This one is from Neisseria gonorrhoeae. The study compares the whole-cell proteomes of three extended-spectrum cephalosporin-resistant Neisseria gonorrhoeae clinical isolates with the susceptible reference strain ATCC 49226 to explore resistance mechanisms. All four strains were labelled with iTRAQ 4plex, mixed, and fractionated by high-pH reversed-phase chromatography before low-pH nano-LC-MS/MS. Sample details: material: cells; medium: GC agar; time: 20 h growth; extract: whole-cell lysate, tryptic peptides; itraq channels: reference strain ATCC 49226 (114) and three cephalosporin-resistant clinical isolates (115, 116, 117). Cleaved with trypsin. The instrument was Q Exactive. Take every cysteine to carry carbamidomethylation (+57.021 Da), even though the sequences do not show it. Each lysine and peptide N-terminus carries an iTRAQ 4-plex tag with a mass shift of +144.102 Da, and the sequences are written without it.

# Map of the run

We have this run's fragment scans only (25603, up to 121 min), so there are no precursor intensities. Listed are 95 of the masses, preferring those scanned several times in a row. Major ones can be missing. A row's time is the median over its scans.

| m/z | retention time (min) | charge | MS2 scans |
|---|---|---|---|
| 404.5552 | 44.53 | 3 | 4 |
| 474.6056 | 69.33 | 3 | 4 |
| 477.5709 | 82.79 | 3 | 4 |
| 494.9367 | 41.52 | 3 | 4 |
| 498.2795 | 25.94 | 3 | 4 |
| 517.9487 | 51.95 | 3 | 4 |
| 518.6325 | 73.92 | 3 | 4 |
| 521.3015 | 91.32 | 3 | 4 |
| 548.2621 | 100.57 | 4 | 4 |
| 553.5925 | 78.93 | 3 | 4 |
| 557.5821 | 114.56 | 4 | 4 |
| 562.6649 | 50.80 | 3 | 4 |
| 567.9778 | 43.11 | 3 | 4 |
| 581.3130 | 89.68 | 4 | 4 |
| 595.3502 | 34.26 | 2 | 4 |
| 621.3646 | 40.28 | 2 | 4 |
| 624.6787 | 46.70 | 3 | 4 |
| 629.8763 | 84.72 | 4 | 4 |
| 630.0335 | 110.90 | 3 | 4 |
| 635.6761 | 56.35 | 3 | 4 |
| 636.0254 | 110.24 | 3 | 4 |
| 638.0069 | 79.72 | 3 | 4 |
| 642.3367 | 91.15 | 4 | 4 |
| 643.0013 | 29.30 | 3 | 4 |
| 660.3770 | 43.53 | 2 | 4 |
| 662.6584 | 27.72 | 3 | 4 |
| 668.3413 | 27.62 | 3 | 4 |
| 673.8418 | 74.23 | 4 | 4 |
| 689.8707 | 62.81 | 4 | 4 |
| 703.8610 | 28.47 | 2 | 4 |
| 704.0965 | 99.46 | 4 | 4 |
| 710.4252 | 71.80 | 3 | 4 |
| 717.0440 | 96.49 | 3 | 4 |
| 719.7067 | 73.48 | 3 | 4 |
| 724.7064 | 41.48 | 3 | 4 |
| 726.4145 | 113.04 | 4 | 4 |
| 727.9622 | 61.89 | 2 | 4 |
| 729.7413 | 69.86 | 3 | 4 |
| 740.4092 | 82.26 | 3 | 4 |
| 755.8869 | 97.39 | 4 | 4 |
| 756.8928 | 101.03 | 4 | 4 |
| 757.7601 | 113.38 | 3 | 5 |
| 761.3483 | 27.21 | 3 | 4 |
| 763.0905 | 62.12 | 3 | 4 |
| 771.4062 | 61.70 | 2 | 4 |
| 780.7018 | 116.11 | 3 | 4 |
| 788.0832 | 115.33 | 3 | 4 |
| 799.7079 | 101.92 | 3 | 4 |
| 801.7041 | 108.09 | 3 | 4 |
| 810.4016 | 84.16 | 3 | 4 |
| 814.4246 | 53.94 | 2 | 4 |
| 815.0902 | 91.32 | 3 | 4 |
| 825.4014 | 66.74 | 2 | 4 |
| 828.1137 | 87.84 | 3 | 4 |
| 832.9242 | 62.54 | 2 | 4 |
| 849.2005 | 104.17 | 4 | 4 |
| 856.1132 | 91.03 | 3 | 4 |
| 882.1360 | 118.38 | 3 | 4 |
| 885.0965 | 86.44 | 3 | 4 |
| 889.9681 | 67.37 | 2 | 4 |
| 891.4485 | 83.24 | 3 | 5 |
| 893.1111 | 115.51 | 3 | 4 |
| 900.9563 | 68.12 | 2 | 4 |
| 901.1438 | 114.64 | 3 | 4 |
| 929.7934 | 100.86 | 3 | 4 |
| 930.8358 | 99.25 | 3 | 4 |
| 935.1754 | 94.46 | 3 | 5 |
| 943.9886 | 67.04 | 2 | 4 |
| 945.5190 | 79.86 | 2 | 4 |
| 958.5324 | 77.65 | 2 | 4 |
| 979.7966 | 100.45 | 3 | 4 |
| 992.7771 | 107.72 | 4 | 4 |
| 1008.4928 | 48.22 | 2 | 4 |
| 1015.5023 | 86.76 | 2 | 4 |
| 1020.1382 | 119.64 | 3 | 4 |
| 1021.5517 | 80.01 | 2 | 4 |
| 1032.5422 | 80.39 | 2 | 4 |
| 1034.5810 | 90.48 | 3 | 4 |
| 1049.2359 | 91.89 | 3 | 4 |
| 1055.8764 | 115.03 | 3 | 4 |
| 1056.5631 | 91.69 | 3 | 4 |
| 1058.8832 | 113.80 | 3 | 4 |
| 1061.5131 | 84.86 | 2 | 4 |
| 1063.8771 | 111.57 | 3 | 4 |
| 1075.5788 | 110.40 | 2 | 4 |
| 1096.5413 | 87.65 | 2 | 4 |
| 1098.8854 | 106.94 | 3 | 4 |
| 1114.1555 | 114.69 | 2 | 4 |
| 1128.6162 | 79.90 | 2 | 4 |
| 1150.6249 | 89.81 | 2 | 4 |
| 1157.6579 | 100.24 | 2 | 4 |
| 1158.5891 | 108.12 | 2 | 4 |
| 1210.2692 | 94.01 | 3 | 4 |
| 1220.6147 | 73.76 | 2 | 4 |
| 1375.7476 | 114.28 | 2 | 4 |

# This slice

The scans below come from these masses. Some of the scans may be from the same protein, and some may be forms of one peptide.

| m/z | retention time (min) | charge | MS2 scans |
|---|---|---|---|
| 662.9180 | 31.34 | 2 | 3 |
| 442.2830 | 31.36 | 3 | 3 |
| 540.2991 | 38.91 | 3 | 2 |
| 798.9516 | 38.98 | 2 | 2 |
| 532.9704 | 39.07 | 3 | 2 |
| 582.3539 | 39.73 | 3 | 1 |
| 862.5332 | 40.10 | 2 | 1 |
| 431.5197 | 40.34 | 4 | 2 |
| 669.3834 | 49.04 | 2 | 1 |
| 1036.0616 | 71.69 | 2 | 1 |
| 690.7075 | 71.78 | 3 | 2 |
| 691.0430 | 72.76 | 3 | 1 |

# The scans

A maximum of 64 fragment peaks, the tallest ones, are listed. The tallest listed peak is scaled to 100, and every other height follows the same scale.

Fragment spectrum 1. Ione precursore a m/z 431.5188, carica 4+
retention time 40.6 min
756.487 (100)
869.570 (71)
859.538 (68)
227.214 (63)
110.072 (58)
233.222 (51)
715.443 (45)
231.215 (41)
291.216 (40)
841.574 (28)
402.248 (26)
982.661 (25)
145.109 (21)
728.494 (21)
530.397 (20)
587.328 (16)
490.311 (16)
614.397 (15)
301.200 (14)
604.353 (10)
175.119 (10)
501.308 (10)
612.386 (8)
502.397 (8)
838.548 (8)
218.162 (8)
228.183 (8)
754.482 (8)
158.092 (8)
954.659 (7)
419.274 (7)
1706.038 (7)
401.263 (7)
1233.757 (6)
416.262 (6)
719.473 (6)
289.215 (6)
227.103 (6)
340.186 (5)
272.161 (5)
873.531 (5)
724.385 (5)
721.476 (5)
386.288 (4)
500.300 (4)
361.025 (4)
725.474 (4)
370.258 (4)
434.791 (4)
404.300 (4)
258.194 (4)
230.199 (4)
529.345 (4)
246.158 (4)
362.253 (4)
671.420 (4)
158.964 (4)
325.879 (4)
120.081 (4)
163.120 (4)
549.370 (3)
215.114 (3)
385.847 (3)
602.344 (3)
Annotation: 110.072 Imm-H, 145.109 cleaved tag, 227.103 PE internal, 230.199 a1, 258.194 b1, 291.216 y1, 340.186 PEL internal, 370.258 KP internal, 401.263 y2-H2O, 402.248 y2-NH3, 419.274 y2, 490.311 y3, 502.397 a2, 530.397 b2, 587.328 y4-NH3, 604.353 y4, 612.386 KPEL internal, 724.385 y5-NH3, 728.494 a4, 756.487 b4, 841.574 a5, 869.570 b5, 954.659 a6, 982.661 b6, 1233.757 b8
Candidate sequences:
* LKPELLHNAQK, near certain, 99%

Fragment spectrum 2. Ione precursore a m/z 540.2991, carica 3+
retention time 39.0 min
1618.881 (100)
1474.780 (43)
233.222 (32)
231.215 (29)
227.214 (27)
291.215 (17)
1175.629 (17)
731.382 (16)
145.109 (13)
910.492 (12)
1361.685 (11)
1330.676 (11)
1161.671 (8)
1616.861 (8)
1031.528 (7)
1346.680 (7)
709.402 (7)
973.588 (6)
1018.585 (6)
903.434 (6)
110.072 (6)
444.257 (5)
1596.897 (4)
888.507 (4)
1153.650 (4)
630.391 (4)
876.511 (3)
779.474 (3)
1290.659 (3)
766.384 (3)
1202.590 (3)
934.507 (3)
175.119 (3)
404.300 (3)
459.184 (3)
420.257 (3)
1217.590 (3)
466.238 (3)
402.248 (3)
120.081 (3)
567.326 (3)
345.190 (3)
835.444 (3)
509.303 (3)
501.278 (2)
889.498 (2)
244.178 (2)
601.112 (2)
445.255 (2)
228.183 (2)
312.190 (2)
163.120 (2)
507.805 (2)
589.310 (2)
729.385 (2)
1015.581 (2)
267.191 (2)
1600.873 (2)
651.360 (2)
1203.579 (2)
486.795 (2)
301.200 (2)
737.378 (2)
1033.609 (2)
Annotation: 120.081 Imm-F, 145.109 cleaved tag, 291.215 y1, 402.248 y2-H2O, 420.257 y2, 444.257 b3, 567.326 y3, 709.402 y5, 903.434 y7, 910.492 b6, 1175.629 y8, 1290.659 y9, 1361.685 y10, 1618.881 precursor
Candidate sequences:
* LADKGDAAFEK plus a sodium ion in place of a proton (+21.982 Da), site not determined, very likely, 90%

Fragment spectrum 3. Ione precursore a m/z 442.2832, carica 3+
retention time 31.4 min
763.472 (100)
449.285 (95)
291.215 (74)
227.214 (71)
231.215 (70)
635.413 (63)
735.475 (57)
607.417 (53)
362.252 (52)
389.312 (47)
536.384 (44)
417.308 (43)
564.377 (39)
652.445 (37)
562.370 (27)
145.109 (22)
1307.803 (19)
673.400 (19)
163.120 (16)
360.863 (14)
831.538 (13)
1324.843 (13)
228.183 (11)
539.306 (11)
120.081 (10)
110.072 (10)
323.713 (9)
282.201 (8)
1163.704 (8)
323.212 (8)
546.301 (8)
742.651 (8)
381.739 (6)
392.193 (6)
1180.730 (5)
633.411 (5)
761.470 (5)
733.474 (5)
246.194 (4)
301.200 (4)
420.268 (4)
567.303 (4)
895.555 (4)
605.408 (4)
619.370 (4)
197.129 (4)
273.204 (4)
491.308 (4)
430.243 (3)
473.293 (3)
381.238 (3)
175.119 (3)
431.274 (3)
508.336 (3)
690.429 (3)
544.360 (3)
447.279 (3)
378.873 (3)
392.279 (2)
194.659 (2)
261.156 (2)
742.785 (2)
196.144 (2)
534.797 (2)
Annotation: 120.081 Imm-F, 145.109 cleaved tag, 273.204 y1-H2O, 291.215 y1, 362.252 y2, 381.238 y6^2, 389.312 a1, 417.308 b1, 431.274 y3-H2O, 449.285 y3, 473.293 b6-H2O^2, 536.384 a2, 544.360 y4-H2O, 562.370 y4, 564.377 b2, 607.417 a3, 635.413 b3, 673.400 y5-NH3, 690.429 y5, 735.475 a4, 761.470 y6, 763.472 b4, 1324.843 precursor
Candidate sequences:
* KFAQISAK, near certain, 99%

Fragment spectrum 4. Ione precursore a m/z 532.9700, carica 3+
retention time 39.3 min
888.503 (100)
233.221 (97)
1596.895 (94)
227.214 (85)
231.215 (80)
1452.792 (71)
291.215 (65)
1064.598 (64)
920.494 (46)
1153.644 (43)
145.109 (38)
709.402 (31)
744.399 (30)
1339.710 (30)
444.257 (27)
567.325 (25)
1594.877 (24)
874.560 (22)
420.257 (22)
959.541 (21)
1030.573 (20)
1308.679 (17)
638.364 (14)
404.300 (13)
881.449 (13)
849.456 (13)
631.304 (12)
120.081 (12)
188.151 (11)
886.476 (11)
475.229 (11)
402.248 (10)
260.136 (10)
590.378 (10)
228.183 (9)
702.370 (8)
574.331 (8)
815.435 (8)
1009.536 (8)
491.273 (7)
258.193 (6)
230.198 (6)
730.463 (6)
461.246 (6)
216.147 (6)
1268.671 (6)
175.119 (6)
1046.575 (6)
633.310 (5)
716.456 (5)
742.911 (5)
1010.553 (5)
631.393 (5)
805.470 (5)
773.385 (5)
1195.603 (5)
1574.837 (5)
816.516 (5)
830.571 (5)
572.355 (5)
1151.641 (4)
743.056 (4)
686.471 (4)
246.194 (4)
Relative to scan 2, the neutral mass is about 21.99 Da lighter. Shared peaks include scan 2's b3, y1, y2, y3 and y5. Moved by the same mass: that scan's b6 to 888.503, y7 to 881.449, y8 to 1153.644, y9 to 1268.671, y10 to 1339.710.
Annotation: 120.081 Imm-F, 145.109 cleaved tag, 230.198 a1, 258.193 b1, 291.215 y1, 402.248 y2-H2O, 420.257 y2, 444.257 b3, 567.325 y3, 638.364 y4, 709.402 y5, 716.456 b4, 881.449 y7, 888.503 b6, 959.541 b7, 1030.573 b8, 1153.644 y8, 1268.671 y9, 1339.710 y10, 1596.895 precursor
Candidate sequences:
* LADKGDAAFEK, near certain, 99%

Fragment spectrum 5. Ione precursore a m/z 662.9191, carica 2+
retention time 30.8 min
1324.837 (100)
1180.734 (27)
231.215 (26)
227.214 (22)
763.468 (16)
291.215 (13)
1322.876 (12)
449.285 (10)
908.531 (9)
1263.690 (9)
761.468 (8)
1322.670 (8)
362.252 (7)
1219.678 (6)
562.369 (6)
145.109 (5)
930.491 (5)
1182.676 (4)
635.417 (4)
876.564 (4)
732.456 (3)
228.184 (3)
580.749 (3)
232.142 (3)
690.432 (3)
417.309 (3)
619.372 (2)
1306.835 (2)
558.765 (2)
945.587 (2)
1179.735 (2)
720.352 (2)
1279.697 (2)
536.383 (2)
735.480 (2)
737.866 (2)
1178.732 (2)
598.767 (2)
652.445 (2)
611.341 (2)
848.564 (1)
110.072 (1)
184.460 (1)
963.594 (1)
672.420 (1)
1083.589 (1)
The same neutral mass as scan 3, in a different charge state. The peaks in common include scan 3's b3, b4, y1, y2, y3, y4, y5 and y6.
Annotation: 145.109 cleaved tag, 291.215 y1, 362.252 y2, 417.309 b1, 449.285 y3, 536.383 a2, 562.369 y4, 635.417 b3, 672.420 y5-H2O, 690.432 y5, 735.480 a4, 761.468 y6, 763.468 b4, 848.564 a5, 876.564 b5, 908.531 y7, 945.587 b6-H2O, 963.594 b6, 1324.837 precursor
Candidate sequences:
* KFAQISAK, near certain, 99%

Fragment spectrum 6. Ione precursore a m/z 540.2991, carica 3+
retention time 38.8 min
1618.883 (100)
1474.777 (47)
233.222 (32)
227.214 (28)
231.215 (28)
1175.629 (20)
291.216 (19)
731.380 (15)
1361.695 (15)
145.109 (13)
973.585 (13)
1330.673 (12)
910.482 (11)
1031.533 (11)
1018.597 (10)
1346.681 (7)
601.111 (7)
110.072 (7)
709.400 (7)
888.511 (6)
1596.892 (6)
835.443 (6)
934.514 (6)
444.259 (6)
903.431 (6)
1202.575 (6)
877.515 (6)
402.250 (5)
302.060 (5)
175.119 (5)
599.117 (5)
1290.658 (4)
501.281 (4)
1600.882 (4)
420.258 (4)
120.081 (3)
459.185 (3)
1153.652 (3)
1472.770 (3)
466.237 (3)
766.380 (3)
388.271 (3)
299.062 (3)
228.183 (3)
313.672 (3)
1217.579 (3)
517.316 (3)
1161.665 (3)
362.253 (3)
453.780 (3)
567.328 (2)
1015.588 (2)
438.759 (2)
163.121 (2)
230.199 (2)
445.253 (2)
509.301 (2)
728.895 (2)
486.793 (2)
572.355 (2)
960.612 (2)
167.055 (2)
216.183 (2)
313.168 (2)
Same precursor as scan 2 and at about the same time. Recurring here: that scan's y1, y2, y3, y5, y7, y8, y9 and y10.
Annotation: 120.081 Imm-F, 145.109 cleaved tag, 230.199 a1, 291.216 y1, 402.250 y2-H2O, 420.258 y2, 444.259 b3, 567.328 y3, 709.400 y5, 903.431 y7, 910.482 b6, 1175.629 y8, 1290.658 y9, 1361.695 y10, 1618.883 precursor
Candidate sequences:
* LADKGDAAFEK + a sodium ion in place of a proton (+21.982 Da) (site open), very likely, 90%

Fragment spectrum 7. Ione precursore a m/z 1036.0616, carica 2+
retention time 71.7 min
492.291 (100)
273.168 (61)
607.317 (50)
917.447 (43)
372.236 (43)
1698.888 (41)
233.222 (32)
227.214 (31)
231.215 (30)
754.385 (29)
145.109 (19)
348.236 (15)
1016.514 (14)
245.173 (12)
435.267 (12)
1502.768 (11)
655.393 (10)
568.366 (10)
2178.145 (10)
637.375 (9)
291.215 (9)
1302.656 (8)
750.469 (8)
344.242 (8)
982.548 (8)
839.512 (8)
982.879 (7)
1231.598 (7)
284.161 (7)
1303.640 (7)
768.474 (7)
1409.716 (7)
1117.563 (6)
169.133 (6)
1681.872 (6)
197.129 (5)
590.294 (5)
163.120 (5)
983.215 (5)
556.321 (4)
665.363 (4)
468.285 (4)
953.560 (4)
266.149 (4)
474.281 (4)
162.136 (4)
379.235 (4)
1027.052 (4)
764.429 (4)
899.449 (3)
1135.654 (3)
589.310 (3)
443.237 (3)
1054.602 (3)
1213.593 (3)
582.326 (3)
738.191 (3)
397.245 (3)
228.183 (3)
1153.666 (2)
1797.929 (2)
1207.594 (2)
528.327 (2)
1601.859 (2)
Annotation: 145.109 cleaved tag, 169.133 VP-CO internal, 197.129 VP internal, 245.173 a1, 266.149 PVS-H2O internal, 273.168 b1, 284.161 PVS internal, 291.215 y1, 344.242 a2, 348.236 y2, 372.236 b2, 397.245 PVSL internal, 435.267 y3, 468.285 PVSLA internal, 474.281 y4-H2O, 492.291 y4, 568.366 b4, 582.326 PVSLAN internal, 589.310 y5-H2O, 590.294 y5-NH3, 607.317 y5, 637.375 b5-H2O, 655.393 b5, 750.469 b6-H2O, 754.385 y6, 768.474 b6, 839.512 b7, 899.449 y7-H2O, 917.447 y7, 953.560 b8, 1016.514 y8, 1027.052 precursor-NH3^2, 1054.602 b9, 1117.563 y9, 1135.654 b10-H2O, 1153.666 b10, 1213.593 y10-H2O, 1231.598 y10, 1302.656 y11, 1502.768 y13, 1681.872 y15-NH3, 1698.888 y15, 1797.929 y16
Candidate sequences:
* QVPVSLANTVYFN(+0.98)GSGK isolated at M+1, very likely, 90%

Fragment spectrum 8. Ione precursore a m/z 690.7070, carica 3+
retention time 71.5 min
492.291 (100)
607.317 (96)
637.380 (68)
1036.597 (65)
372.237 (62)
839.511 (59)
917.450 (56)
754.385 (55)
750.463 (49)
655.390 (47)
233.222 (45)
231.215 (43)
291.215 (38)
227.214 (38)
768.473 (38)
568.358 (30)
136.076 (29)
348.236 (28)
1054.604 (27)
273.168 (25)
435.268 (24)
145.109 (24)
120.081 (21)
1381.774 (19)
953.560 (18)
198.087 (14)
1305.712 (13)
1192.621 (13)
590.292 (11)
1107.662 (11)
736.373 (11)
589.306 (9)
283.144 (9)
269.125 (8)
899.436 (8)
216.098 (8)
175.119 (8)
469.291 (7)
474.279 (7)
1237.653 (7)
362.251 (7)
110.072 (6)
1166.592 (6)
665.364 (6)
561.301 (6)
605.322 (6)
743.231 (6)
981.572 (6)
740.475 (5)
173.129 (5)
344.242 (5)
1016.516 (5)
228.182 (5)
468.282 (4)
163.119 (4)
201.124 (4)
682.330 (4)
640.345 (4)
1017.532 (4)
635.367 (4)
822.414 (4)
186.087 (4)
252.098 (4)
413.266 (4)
Annotation: 120.081 Imm-F, 136.076 Imm-Y, 145.109 cleaved tag, 173.129 SL-CO internal, 186.087 AN internal, 198.087 NT-H2O internal, 201.124 SL internal, 216.098 NT internal, 273.168 b1, 291.215 y1, 344.242 a2, 348.236 y2, 372.237 b2, 435.268 y3, 468.282 PVSLA internal, 469.291 b3, 474.279 y4-H2O, 492.291 y4, 568.358 b4, 589.306 y5-H2O, 590.292 y5-NH3, 607.317 y5, 637.380 b5-H2O, 655.390 b5, 736.373 y6-H2O, 740.475 a6, 750.463 b6-H2O, 754.385 y6, 768.473 b6, 839.511 b7, 899.436 y7-H2O, 917.450 y7, 953.560 b8, 1016.516 y8, 1036.597 b9-H2O, 1054.604 b9
Candidate sequences:
* QVPVSLANTVYFN(+0.98)GSGK, near certain, 99%

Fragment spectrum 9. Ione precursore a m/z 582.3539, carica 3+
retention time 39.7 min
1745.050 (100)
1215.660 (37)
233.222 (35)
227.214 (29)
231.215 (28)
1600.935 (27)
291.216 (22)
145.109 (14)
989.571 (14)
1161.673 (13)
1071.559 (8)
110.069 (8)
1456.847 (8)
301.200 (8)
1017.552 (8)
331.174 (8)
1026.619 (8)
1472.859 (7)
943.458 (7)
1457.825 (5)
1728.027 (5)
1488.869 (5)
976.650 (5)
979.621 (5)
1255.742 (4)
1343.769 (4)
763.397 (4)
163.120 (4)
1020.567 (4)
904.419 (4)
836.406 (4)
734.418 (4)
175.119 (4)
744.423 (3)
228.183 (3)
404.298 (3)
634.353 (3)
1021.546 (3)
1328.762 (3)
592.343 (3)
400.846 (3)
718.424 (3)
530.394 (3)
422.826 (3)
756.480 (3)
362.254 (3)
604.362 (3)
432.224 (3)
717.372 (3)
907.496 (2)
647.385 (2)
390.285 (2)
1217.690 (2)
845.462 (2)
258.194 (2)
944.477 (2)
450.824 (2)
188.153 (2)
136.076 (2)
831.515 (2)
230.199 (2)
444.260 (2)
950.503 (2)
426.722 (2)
Annotation: none
Candidate sequences: no confident match

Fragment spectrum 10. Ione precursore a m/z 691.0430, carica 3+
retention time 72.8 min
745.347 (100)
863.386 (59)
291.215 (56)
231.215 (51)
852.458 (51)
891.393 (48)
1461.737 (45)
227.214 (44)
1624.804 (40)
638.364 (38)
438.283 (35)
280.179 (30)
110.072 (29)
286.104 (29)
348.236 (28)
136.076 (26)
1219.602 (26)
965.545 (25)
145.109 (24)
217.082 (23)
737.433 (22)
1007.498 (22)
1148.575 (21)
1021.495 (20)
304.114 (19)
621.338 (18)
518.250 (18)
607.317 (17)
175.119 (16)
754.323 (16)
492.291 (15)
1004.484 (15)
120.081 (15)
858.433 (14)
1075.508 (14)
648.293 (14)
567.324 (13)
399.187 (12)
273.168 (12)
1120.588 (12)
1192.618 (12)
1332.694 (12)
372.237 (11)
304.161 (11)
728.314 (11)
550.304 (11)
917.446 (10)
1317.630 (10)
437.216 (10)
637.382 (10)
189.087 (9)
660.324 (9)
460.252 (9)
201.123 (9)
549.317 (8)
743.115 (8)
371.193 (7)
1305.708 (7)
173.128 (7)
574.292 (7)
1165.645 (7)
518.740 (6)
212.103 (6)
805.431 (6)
Annotation: 120.081 Imm-F, 136.076 Imm-Y, 145.109 cleaved tag, 273.168 b1, 291.215 y1, 304.161 y5^2, 348.236 y2, 372.237 b2, 492.291 y4, 607.317 y5, 637.382 b5-H2O, 638.364 b5-NH3, 917.446 y7
Candidate sequences:
* QVPVSLANTVYFN(+0.98)GSGK isolated at M+1, long shot, 30%

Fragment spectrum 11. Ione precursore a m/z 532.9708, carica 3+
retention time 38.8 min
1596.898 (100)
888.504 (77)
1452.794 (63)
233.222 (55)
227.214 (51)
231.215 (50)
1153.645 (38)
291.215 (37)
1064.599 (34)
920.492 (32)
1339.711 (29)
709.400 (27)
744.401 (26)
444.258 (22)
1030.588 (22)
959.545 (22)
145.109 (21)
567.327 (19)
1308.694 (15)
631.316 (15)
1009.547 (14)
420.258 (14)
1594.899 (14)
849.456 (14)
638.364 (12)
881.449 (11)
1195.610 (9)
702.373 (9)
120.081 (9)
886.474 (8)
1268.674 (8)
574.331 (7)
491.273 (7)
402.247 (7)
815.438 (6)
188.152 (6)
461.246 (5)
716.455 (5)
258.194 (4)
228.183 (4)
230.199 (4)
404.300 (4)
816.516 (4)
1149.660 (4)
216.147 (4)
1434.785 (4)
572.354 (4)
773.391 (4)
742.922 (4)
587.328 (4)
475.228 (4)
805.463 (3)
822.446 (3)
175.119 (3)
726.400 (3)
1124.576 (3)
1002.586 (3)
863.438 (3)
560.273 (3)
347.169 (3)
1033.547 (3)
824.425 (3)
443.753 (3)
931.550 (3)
The same precursor as scan 4. The peaks in common include scan 4's y2, y3, y4, y5, y7, y8, y9 and y10.
Annotation: 120.081 Imm-F, 145.109 cleaved tag, 230.199 a1, 258.194 b1, 291.215 y1, 402.247 y2-H2O, 420.258 y2, 444.258 b3, 567.327 y3, 638.364 y4, 709.400 y5, 716.455 b4, 824.425 y6, 863.438 y7-H2O, 881.449 y7, 888.504 b6, 931.550 a7, 959.545 b7, 1002.586 a8, 1030.588 b8, 1153.645 y8, 1268.674 y9, 1339.711 y10, 1596.898 precursor
Candidate sequences:
* LADKGDAAFEK, near certain, 99%

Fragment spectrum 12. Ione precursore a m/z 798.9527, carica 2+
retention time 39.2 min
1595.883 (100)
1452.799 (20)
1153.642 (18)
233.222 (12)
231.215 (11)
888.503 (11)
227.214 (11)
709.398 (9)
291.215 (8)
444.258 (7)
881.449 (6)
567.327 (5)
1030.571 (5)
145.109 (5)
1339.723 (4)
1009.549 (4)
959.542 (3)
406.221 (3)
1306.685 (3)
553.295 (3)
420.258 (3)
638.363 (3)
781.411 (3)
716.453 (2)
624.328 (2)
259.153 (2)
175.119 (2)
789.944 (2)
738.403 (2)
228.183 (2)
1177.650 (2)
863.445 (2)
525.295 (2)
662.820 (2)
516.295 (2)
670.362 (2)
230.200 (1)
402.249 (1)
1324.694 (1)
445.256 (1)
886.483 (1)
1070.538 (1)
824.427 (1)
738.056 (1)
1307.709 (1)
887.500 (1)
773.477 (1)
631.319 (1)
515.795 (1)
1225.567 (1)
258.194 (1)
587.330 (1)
Same neutral mass as scan 11, at another charge and at about the same time. Shared peaks include scan 11's y2, y3, y4, y5, y6, y7, y8 and y10.
Annotation: 145.109 cleaved tag, 230.200 a1, 258.194 b1, 291.215 y1, 402.249 y2-H2O, 420.258 y2, 444.258 b3, 445.256 DKG internal, 515.795 b8^2, 516.295 ADKG internal, 567.327 y3, 638.363 y4, 670.362 y10^2, 709.398 y5, 716.453 b4, 773.477 b5, 789.944 precursor-H2O^2, 824.427 y6, 863.445 y7-H2O, 881.449 y7, 888.503 b6, 959.542 b7, 1030.571 b8, 1153.642 y8, 1177.650 b9, 1306.685 b10, 1339.723 y10
Candidate sequences:
* LADKGDAAFEK, near certain, 99%

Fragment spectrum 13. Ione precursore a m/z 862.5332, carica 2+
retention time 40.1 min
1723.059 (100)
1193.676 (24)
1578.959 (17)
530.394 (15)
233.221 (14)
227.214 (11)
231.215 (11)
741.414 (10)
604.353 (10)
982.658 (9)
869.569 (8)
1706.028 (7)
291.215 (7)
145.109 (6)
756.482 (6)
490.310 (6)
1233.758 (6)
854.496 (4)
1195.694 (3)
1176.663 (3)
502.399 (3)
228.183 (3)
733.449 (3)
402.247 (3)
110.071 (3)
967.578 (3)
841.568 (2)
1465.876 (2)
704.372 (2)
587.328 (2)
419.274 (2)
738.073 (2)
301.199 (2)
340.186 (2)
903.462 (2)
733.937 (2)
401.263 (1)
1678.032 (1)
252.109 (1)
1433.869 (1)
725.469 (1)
Annotation: 110.071 Imm-H, 145.109 cleaved tag, 291.215 y1, 340.186 PEL internal, 401.263 y2-H2O, 402.247 y2-NH3, 419.274 y2, 490.310 y3, 502.399 a2, 530.394 b2, 587.328 y4-NH3, 604.353 y4, 704.372 PELLHN internal, 741.414 y5, 756.482 b4, 854.496 y6, 869.569 b5, 967.578 y7, 982.658 b6, 1176.663 y9-NH3, 1193.676 y9, 1233.758 b8, 1465.876 y10, 1723.059 precursor
Candidate sequences:
* LKPELLHNAQK isolated at M+1, near certain, 99%

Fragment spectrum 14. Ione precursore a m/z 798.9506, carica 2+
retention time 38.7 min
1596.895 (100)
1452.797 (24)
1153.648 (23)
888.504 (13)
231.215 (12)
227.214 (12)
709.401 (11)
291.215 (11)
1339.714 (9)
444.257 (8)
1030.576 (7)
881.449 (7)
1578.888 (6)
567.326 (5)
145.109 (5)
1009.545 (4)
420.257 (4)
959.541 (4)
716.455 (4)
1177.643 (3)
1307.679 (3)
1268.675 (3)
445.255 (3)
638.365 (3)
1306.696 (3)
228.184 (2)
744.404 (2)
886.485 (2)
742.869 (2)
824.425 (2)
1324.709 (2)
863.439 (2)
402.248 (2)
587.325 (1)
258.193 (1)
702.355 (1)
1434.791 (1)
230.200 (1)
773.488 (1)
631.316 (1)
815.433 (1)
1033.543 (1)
The same neutral mass as scan 4, at another charge. The peaks in common include scan 4's y2, y3, y4, y5, y7, y8, y9 and y10.
Annotation: 145.109 cleaved tag, 230.200 a1, 258.193 b1, 291.215 y1, 402.248 y2-H2O, 420.257 y2, 444.257 b3, 445.255 DKG internal, 567.326 y3, 638.365 y4, 709.401 y5, 716.455 b4, 824.425 y6, 863.439 y7-H2O, 881.449 y7, 888.504 b6, 959.541 b7, 1030.576 b8, 1153.648 y8, 1177.643 b9, 1268.675 y9, 1306.696 b10, 1339.714 y10, 1596.895 precursor
Candidate sequences:
* LADKGDAAFEK, near certain, 99%

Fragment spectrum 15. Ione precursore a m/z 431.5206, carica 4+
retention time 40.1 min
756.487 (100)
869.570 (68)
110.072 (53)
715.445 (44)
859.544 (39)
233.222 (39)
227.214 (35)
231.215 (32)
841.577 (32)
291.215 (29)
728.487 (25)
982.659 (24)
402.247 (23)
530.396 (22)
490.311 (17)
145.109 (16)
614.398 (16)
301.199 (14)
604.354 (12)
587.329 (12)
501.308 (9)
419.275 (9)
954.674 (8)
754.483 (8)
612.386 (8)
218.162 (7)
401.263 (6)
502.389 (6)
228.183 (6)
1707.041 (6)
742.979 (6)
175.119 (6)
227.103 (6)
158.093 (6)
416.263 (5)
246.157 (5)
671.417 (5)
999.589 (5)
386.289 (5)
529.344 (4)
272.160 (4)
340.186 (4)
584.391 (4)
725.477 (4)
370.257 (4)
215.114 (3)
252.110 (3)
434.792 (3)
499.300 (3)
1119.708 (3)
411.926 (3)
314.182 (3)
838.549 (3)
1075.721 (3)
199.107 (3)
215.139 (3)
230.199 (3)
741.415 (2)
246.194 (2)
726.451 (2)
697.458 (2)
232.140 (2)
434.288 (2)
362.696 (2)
Same precursor as scan 1. Recurring here: that scan's b2, b4, b5, b6, y1, y2, y3 and y4.
Annotation: 110.072 Imm-H, 145.109 cleaved tag, 199.107 PE-CO internal, 227.103 PE internal, 230.199 a1, 252.110 HN internal, 291.215 y1, 340.186 PEL internal, 362.696 y5-NH3^2, 370.257 KP internal, 401.263 y2-H2O, 402.247 y2-NH3, 411.926 b8^3, 419.275 y2, 490.311 y3, 499.300 KPE internal, 502.389 a2, 530.396 b2, 587.329 y4-NH3, 604.354 y4, 612.386 KPEL internal, 728.487 a4, 741.415 y5, 756.487 b4, 841.577 a5, 869.570 b5, 982.659 b6, 1119.708 b7
Candidate sequences:
* LKPELLHNAQK, near certain, 99%

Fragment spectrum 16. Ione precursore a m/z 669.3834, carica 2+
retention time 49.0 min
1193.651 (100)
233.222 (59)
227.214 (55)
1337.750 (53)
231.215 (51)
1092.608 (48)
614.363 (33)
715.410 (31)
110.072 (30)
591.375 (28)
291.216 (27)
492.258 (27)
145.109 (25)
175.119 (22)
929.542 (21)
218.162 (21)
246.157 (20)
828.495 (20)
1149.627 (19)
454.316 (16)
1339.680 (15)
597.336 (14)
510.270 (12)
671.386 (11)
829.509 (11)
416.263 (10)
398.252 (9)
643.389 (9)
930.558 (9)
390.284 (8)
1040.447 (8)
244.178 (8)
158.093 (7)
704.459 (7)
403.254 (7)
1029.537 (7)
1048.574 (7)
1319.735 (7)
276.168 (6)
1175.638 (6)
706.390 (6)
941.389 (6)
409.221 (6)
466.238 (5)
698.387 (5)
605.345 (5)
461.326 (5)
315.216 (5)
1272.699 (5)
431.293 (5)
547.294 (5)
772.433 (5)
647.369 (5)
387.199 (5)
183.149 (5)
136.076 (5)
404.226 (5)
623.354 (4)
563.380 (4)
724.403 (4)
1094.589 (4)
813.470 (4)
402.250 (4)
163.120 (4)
Annotation: 136.076 Imm-Y, 145.109 cleaved tag, 158.093 y1-NH3, 175.119 y1, 218.162 a1, 246.157 b1, 387.199 y4-NH3, 404.226 y4, 409.221 b2, 492.258 b3-H2O, 510.270 b3, 597.336 y6-NH3, 605.345 b4-H2O, 614.363 y6, 623.354 b4, 698.387 y7-NH3, 706.390 b5-H2O, 715.410 y7, 724.403 b5, 828.495 y8, 929.542 y9, 1092.608 b9, 1337.750 precursor
Candidate sequences:
* TYTITPIGTAR, near certain, 99%

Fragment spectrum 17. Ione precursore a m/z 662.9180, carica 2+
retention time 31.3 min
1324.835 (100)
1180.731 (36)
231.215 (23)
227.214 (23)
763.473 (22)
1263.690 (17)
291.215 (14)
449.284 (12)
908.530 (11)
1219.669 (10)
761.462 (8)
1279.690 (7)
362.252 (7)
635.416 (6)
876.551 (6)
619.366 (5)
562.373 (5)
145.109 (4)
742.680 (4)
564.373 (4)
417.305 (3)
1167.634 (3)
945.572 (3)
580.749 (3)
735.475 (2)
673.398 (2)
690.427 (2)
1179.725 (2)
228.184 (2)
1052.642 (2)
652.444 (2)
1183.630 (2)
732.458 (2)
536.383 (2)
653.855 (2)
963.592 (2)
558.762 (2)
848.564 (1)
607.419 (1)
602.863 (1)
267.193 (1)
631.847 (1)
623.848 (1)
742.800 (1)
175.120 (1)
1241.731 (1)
The same precursor as scan 5. Shared peaks include that scan's b6, y1, y2, y3, y4, y5, y6 and y7.
Annotation: 145.109 cleaved tag, 291.215 y1, 362.252 y2, 417.305 b1, 449.284 y3, 536.383 a2, 562.373 y4, 564.373 b2, 607.419 a3, 635.416 b3, 673.398 y5-NH3, 690.427 y5, 735.475 a4, 761.462 y6, 763.473 b4, 848.564 a5, 876.551 b5, 908.530 y7, 945.572 b6-H2O, 963.592 b6, 1324.835 precursor
Candidate sequences:
* KFAQISAK, near certain, 99%

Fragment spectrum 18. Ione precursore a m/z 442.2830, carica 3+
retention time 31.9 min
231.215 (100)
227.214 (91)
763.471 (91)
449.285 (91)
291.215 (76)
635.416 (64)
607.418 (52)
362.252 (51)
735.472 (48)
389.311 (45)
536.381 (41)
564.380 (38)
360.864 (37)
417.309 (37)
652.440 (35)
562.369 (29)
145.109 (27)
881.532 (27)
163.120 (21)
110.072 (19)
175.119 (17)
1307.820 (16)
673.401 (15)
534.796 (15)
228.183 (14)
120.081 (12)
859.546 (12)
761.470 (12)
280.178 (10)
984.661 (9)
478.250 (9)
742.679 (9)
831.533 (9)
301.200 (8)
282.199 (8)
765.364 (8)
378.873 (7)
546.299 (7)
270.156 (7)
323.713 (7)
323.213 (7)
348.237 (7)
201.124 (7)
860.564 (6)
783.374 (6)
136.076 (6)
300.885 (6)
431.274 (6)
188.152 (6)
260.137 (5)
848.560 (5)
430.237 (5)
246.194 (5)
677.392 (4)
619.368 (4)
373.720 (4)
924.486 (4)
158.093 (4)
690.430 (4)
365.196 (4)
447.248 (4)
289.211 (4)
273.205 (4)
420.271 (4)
Same precursor as scan 3. Shared peaks include that scan's b3, b4, y1, y2, y3, y4, y5 and y6.
Annotation: 120.081 Imm-F, 145.109 cleaved tag, 201.124 IS internal, 273.205 y1-H2O, 291.215 y1, 362.252 y2, 373.720 b4-NH3^2, 389.311 a1, 417.309 b1, 431.274 y3-H2O, 449.285 y3, 536.381 a2, 562.369 y4, 564.380 b2, 607.418 a3, 635.416 b3, 673.401 y5-NH3, 690.430 y5, 761.470 y6, 763.471 b4
Candidate sequences:
* KFAQISAK, near certain, 99%

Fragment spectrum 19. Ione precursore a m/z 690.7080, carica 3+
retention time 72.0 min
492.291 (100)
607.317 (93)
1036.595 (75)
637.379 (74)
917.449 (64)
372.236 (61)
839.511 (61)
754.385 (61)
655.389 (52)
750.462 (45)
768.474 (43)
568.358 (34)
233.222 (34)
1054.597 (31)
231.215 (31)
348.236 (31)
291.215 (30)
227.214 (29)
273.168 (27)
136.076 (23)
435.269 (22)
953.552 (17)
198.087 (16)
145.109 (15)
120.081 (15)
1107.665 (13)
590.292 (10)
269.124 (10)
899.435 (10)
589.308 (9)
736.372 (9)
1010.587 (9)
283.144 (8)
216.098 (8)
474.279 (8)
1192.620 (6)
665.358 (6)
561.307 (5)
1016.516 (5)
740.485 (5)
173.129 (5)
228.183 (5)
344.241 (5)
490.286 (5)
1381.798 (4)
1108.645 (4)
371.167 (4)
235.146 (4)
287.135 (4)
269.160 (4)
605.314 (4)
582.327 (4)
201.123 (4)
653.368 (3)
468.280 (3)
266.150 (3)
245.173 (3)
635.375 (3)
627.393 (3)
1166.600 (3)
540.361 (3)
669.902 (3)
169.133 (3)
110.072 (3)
The same precursor as scan 8. The peaks in common include that scan's y1, y2, y3, y4, y5, y6, y7 and y8.
Annotation: 120.081 Imm-F, 136.076 Imm-Y, 145.109 cleaved tag, 173.129 SL-CO internal, 198.087 NT-H2O internal, 201.123 SL internal, 216.098 NT internal, 245.173 a1, 269.124 ANT-H2O internal, 273.168 b1, 287.135 ANT internal, 291.215 y1, 344.241 a2, 348.236 y2, 372.236 b2, 435.269 y3, 468.280 PVSLA internal, 474.279 y4-H2O, 492.291 y4, 540.361 a4, 568.358 b4, 582.327 PVSLAN internal, 589.308 y5-H2O, 590.292 y5-NH3, 607.317 y5, 627.393 a5, 637.379 b5-H2O, 655.389 b5, 736.372 y6-H2O, 750.462 b6-H2O, 754.385 y6, 768.474 b6, 839.511 b7, 899.435 y7-H2O, 917.449 y7, 953.552 b8, 1016.516 y8, 1036.595 b9-H2O, 1054.597 b9
Candidate sequences:
* QVPVSLANTVYFN(+0.98)GSGK, near certain, 99%

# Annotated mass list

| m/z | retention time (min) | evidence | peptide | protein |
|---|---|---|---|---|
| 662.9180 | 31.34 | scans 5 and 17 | KFAQISAK | DUF945 domain-containing protein (A0AB74ELK9) |
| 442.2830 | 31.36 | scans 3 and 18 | KFAQISAK | DUF945 domain-containing protein (A0AB74ELK9) |
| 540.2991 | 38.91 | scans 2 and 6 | LADKGDAAFEK with a sodium ion in place of a proton (+21.982 Da); the site is not settled | DUF945 domain-containing protein (A0AB74ELK9) |
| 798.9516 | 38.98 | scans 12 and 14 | LADKGDAAFEK | DUF945 domain-containing protein (A0AB74ELK9) |
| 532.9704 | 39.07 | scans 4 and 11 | LADKGDAAFEK | DUF945 domain-containing protein (A0AB74ELK9) |
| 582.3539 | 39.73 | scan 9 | no label | - |
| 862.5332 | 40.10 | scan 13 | LKPELLHNAQK isolated at M+1 | DUF945 domain-containing protein (A0AB74ELK9) |
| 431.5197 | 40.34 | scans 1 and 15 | LKPELLHNAQK | DUF945 domain-containing protein (A0AB74ELK9) |
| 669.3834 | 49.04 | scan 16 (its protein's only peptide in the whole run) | TYTITPIGTAR | yaeB (rests on one peptide) |
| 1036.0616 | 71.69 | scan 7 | QVPVSLANTVYFN(+0.98)GSGK isolated at M+1 | DUF945 domain-containing protein (A0AB74ELK9) |
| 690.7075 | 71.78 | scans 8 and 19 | QVPVSLANTVYFN(+0.98)GSGK | DUF945 domain-containing protein (A0AB74ELK9) |
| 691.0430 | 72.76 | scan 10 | QVPVSLANTVYFN(+0.98)GSGK isolated at M+1 (only a guess) | DUF945 domain-containing protein (A0AB74ELK9), if the peptide is right |

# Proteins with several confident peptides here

- Scans 1, 2, 3, 4, 5, 6, 7, 8, 11, 12, 13, 14, 15, 17, 18 and 19: 4 peptides of DUF945 domain-containing protein (ESCNG_10035, A0AB74ELK9). These scans cover residues 70-80, 136-152, 201-211 and 337-344 of its 520 residues. Scan 10 may belong here too.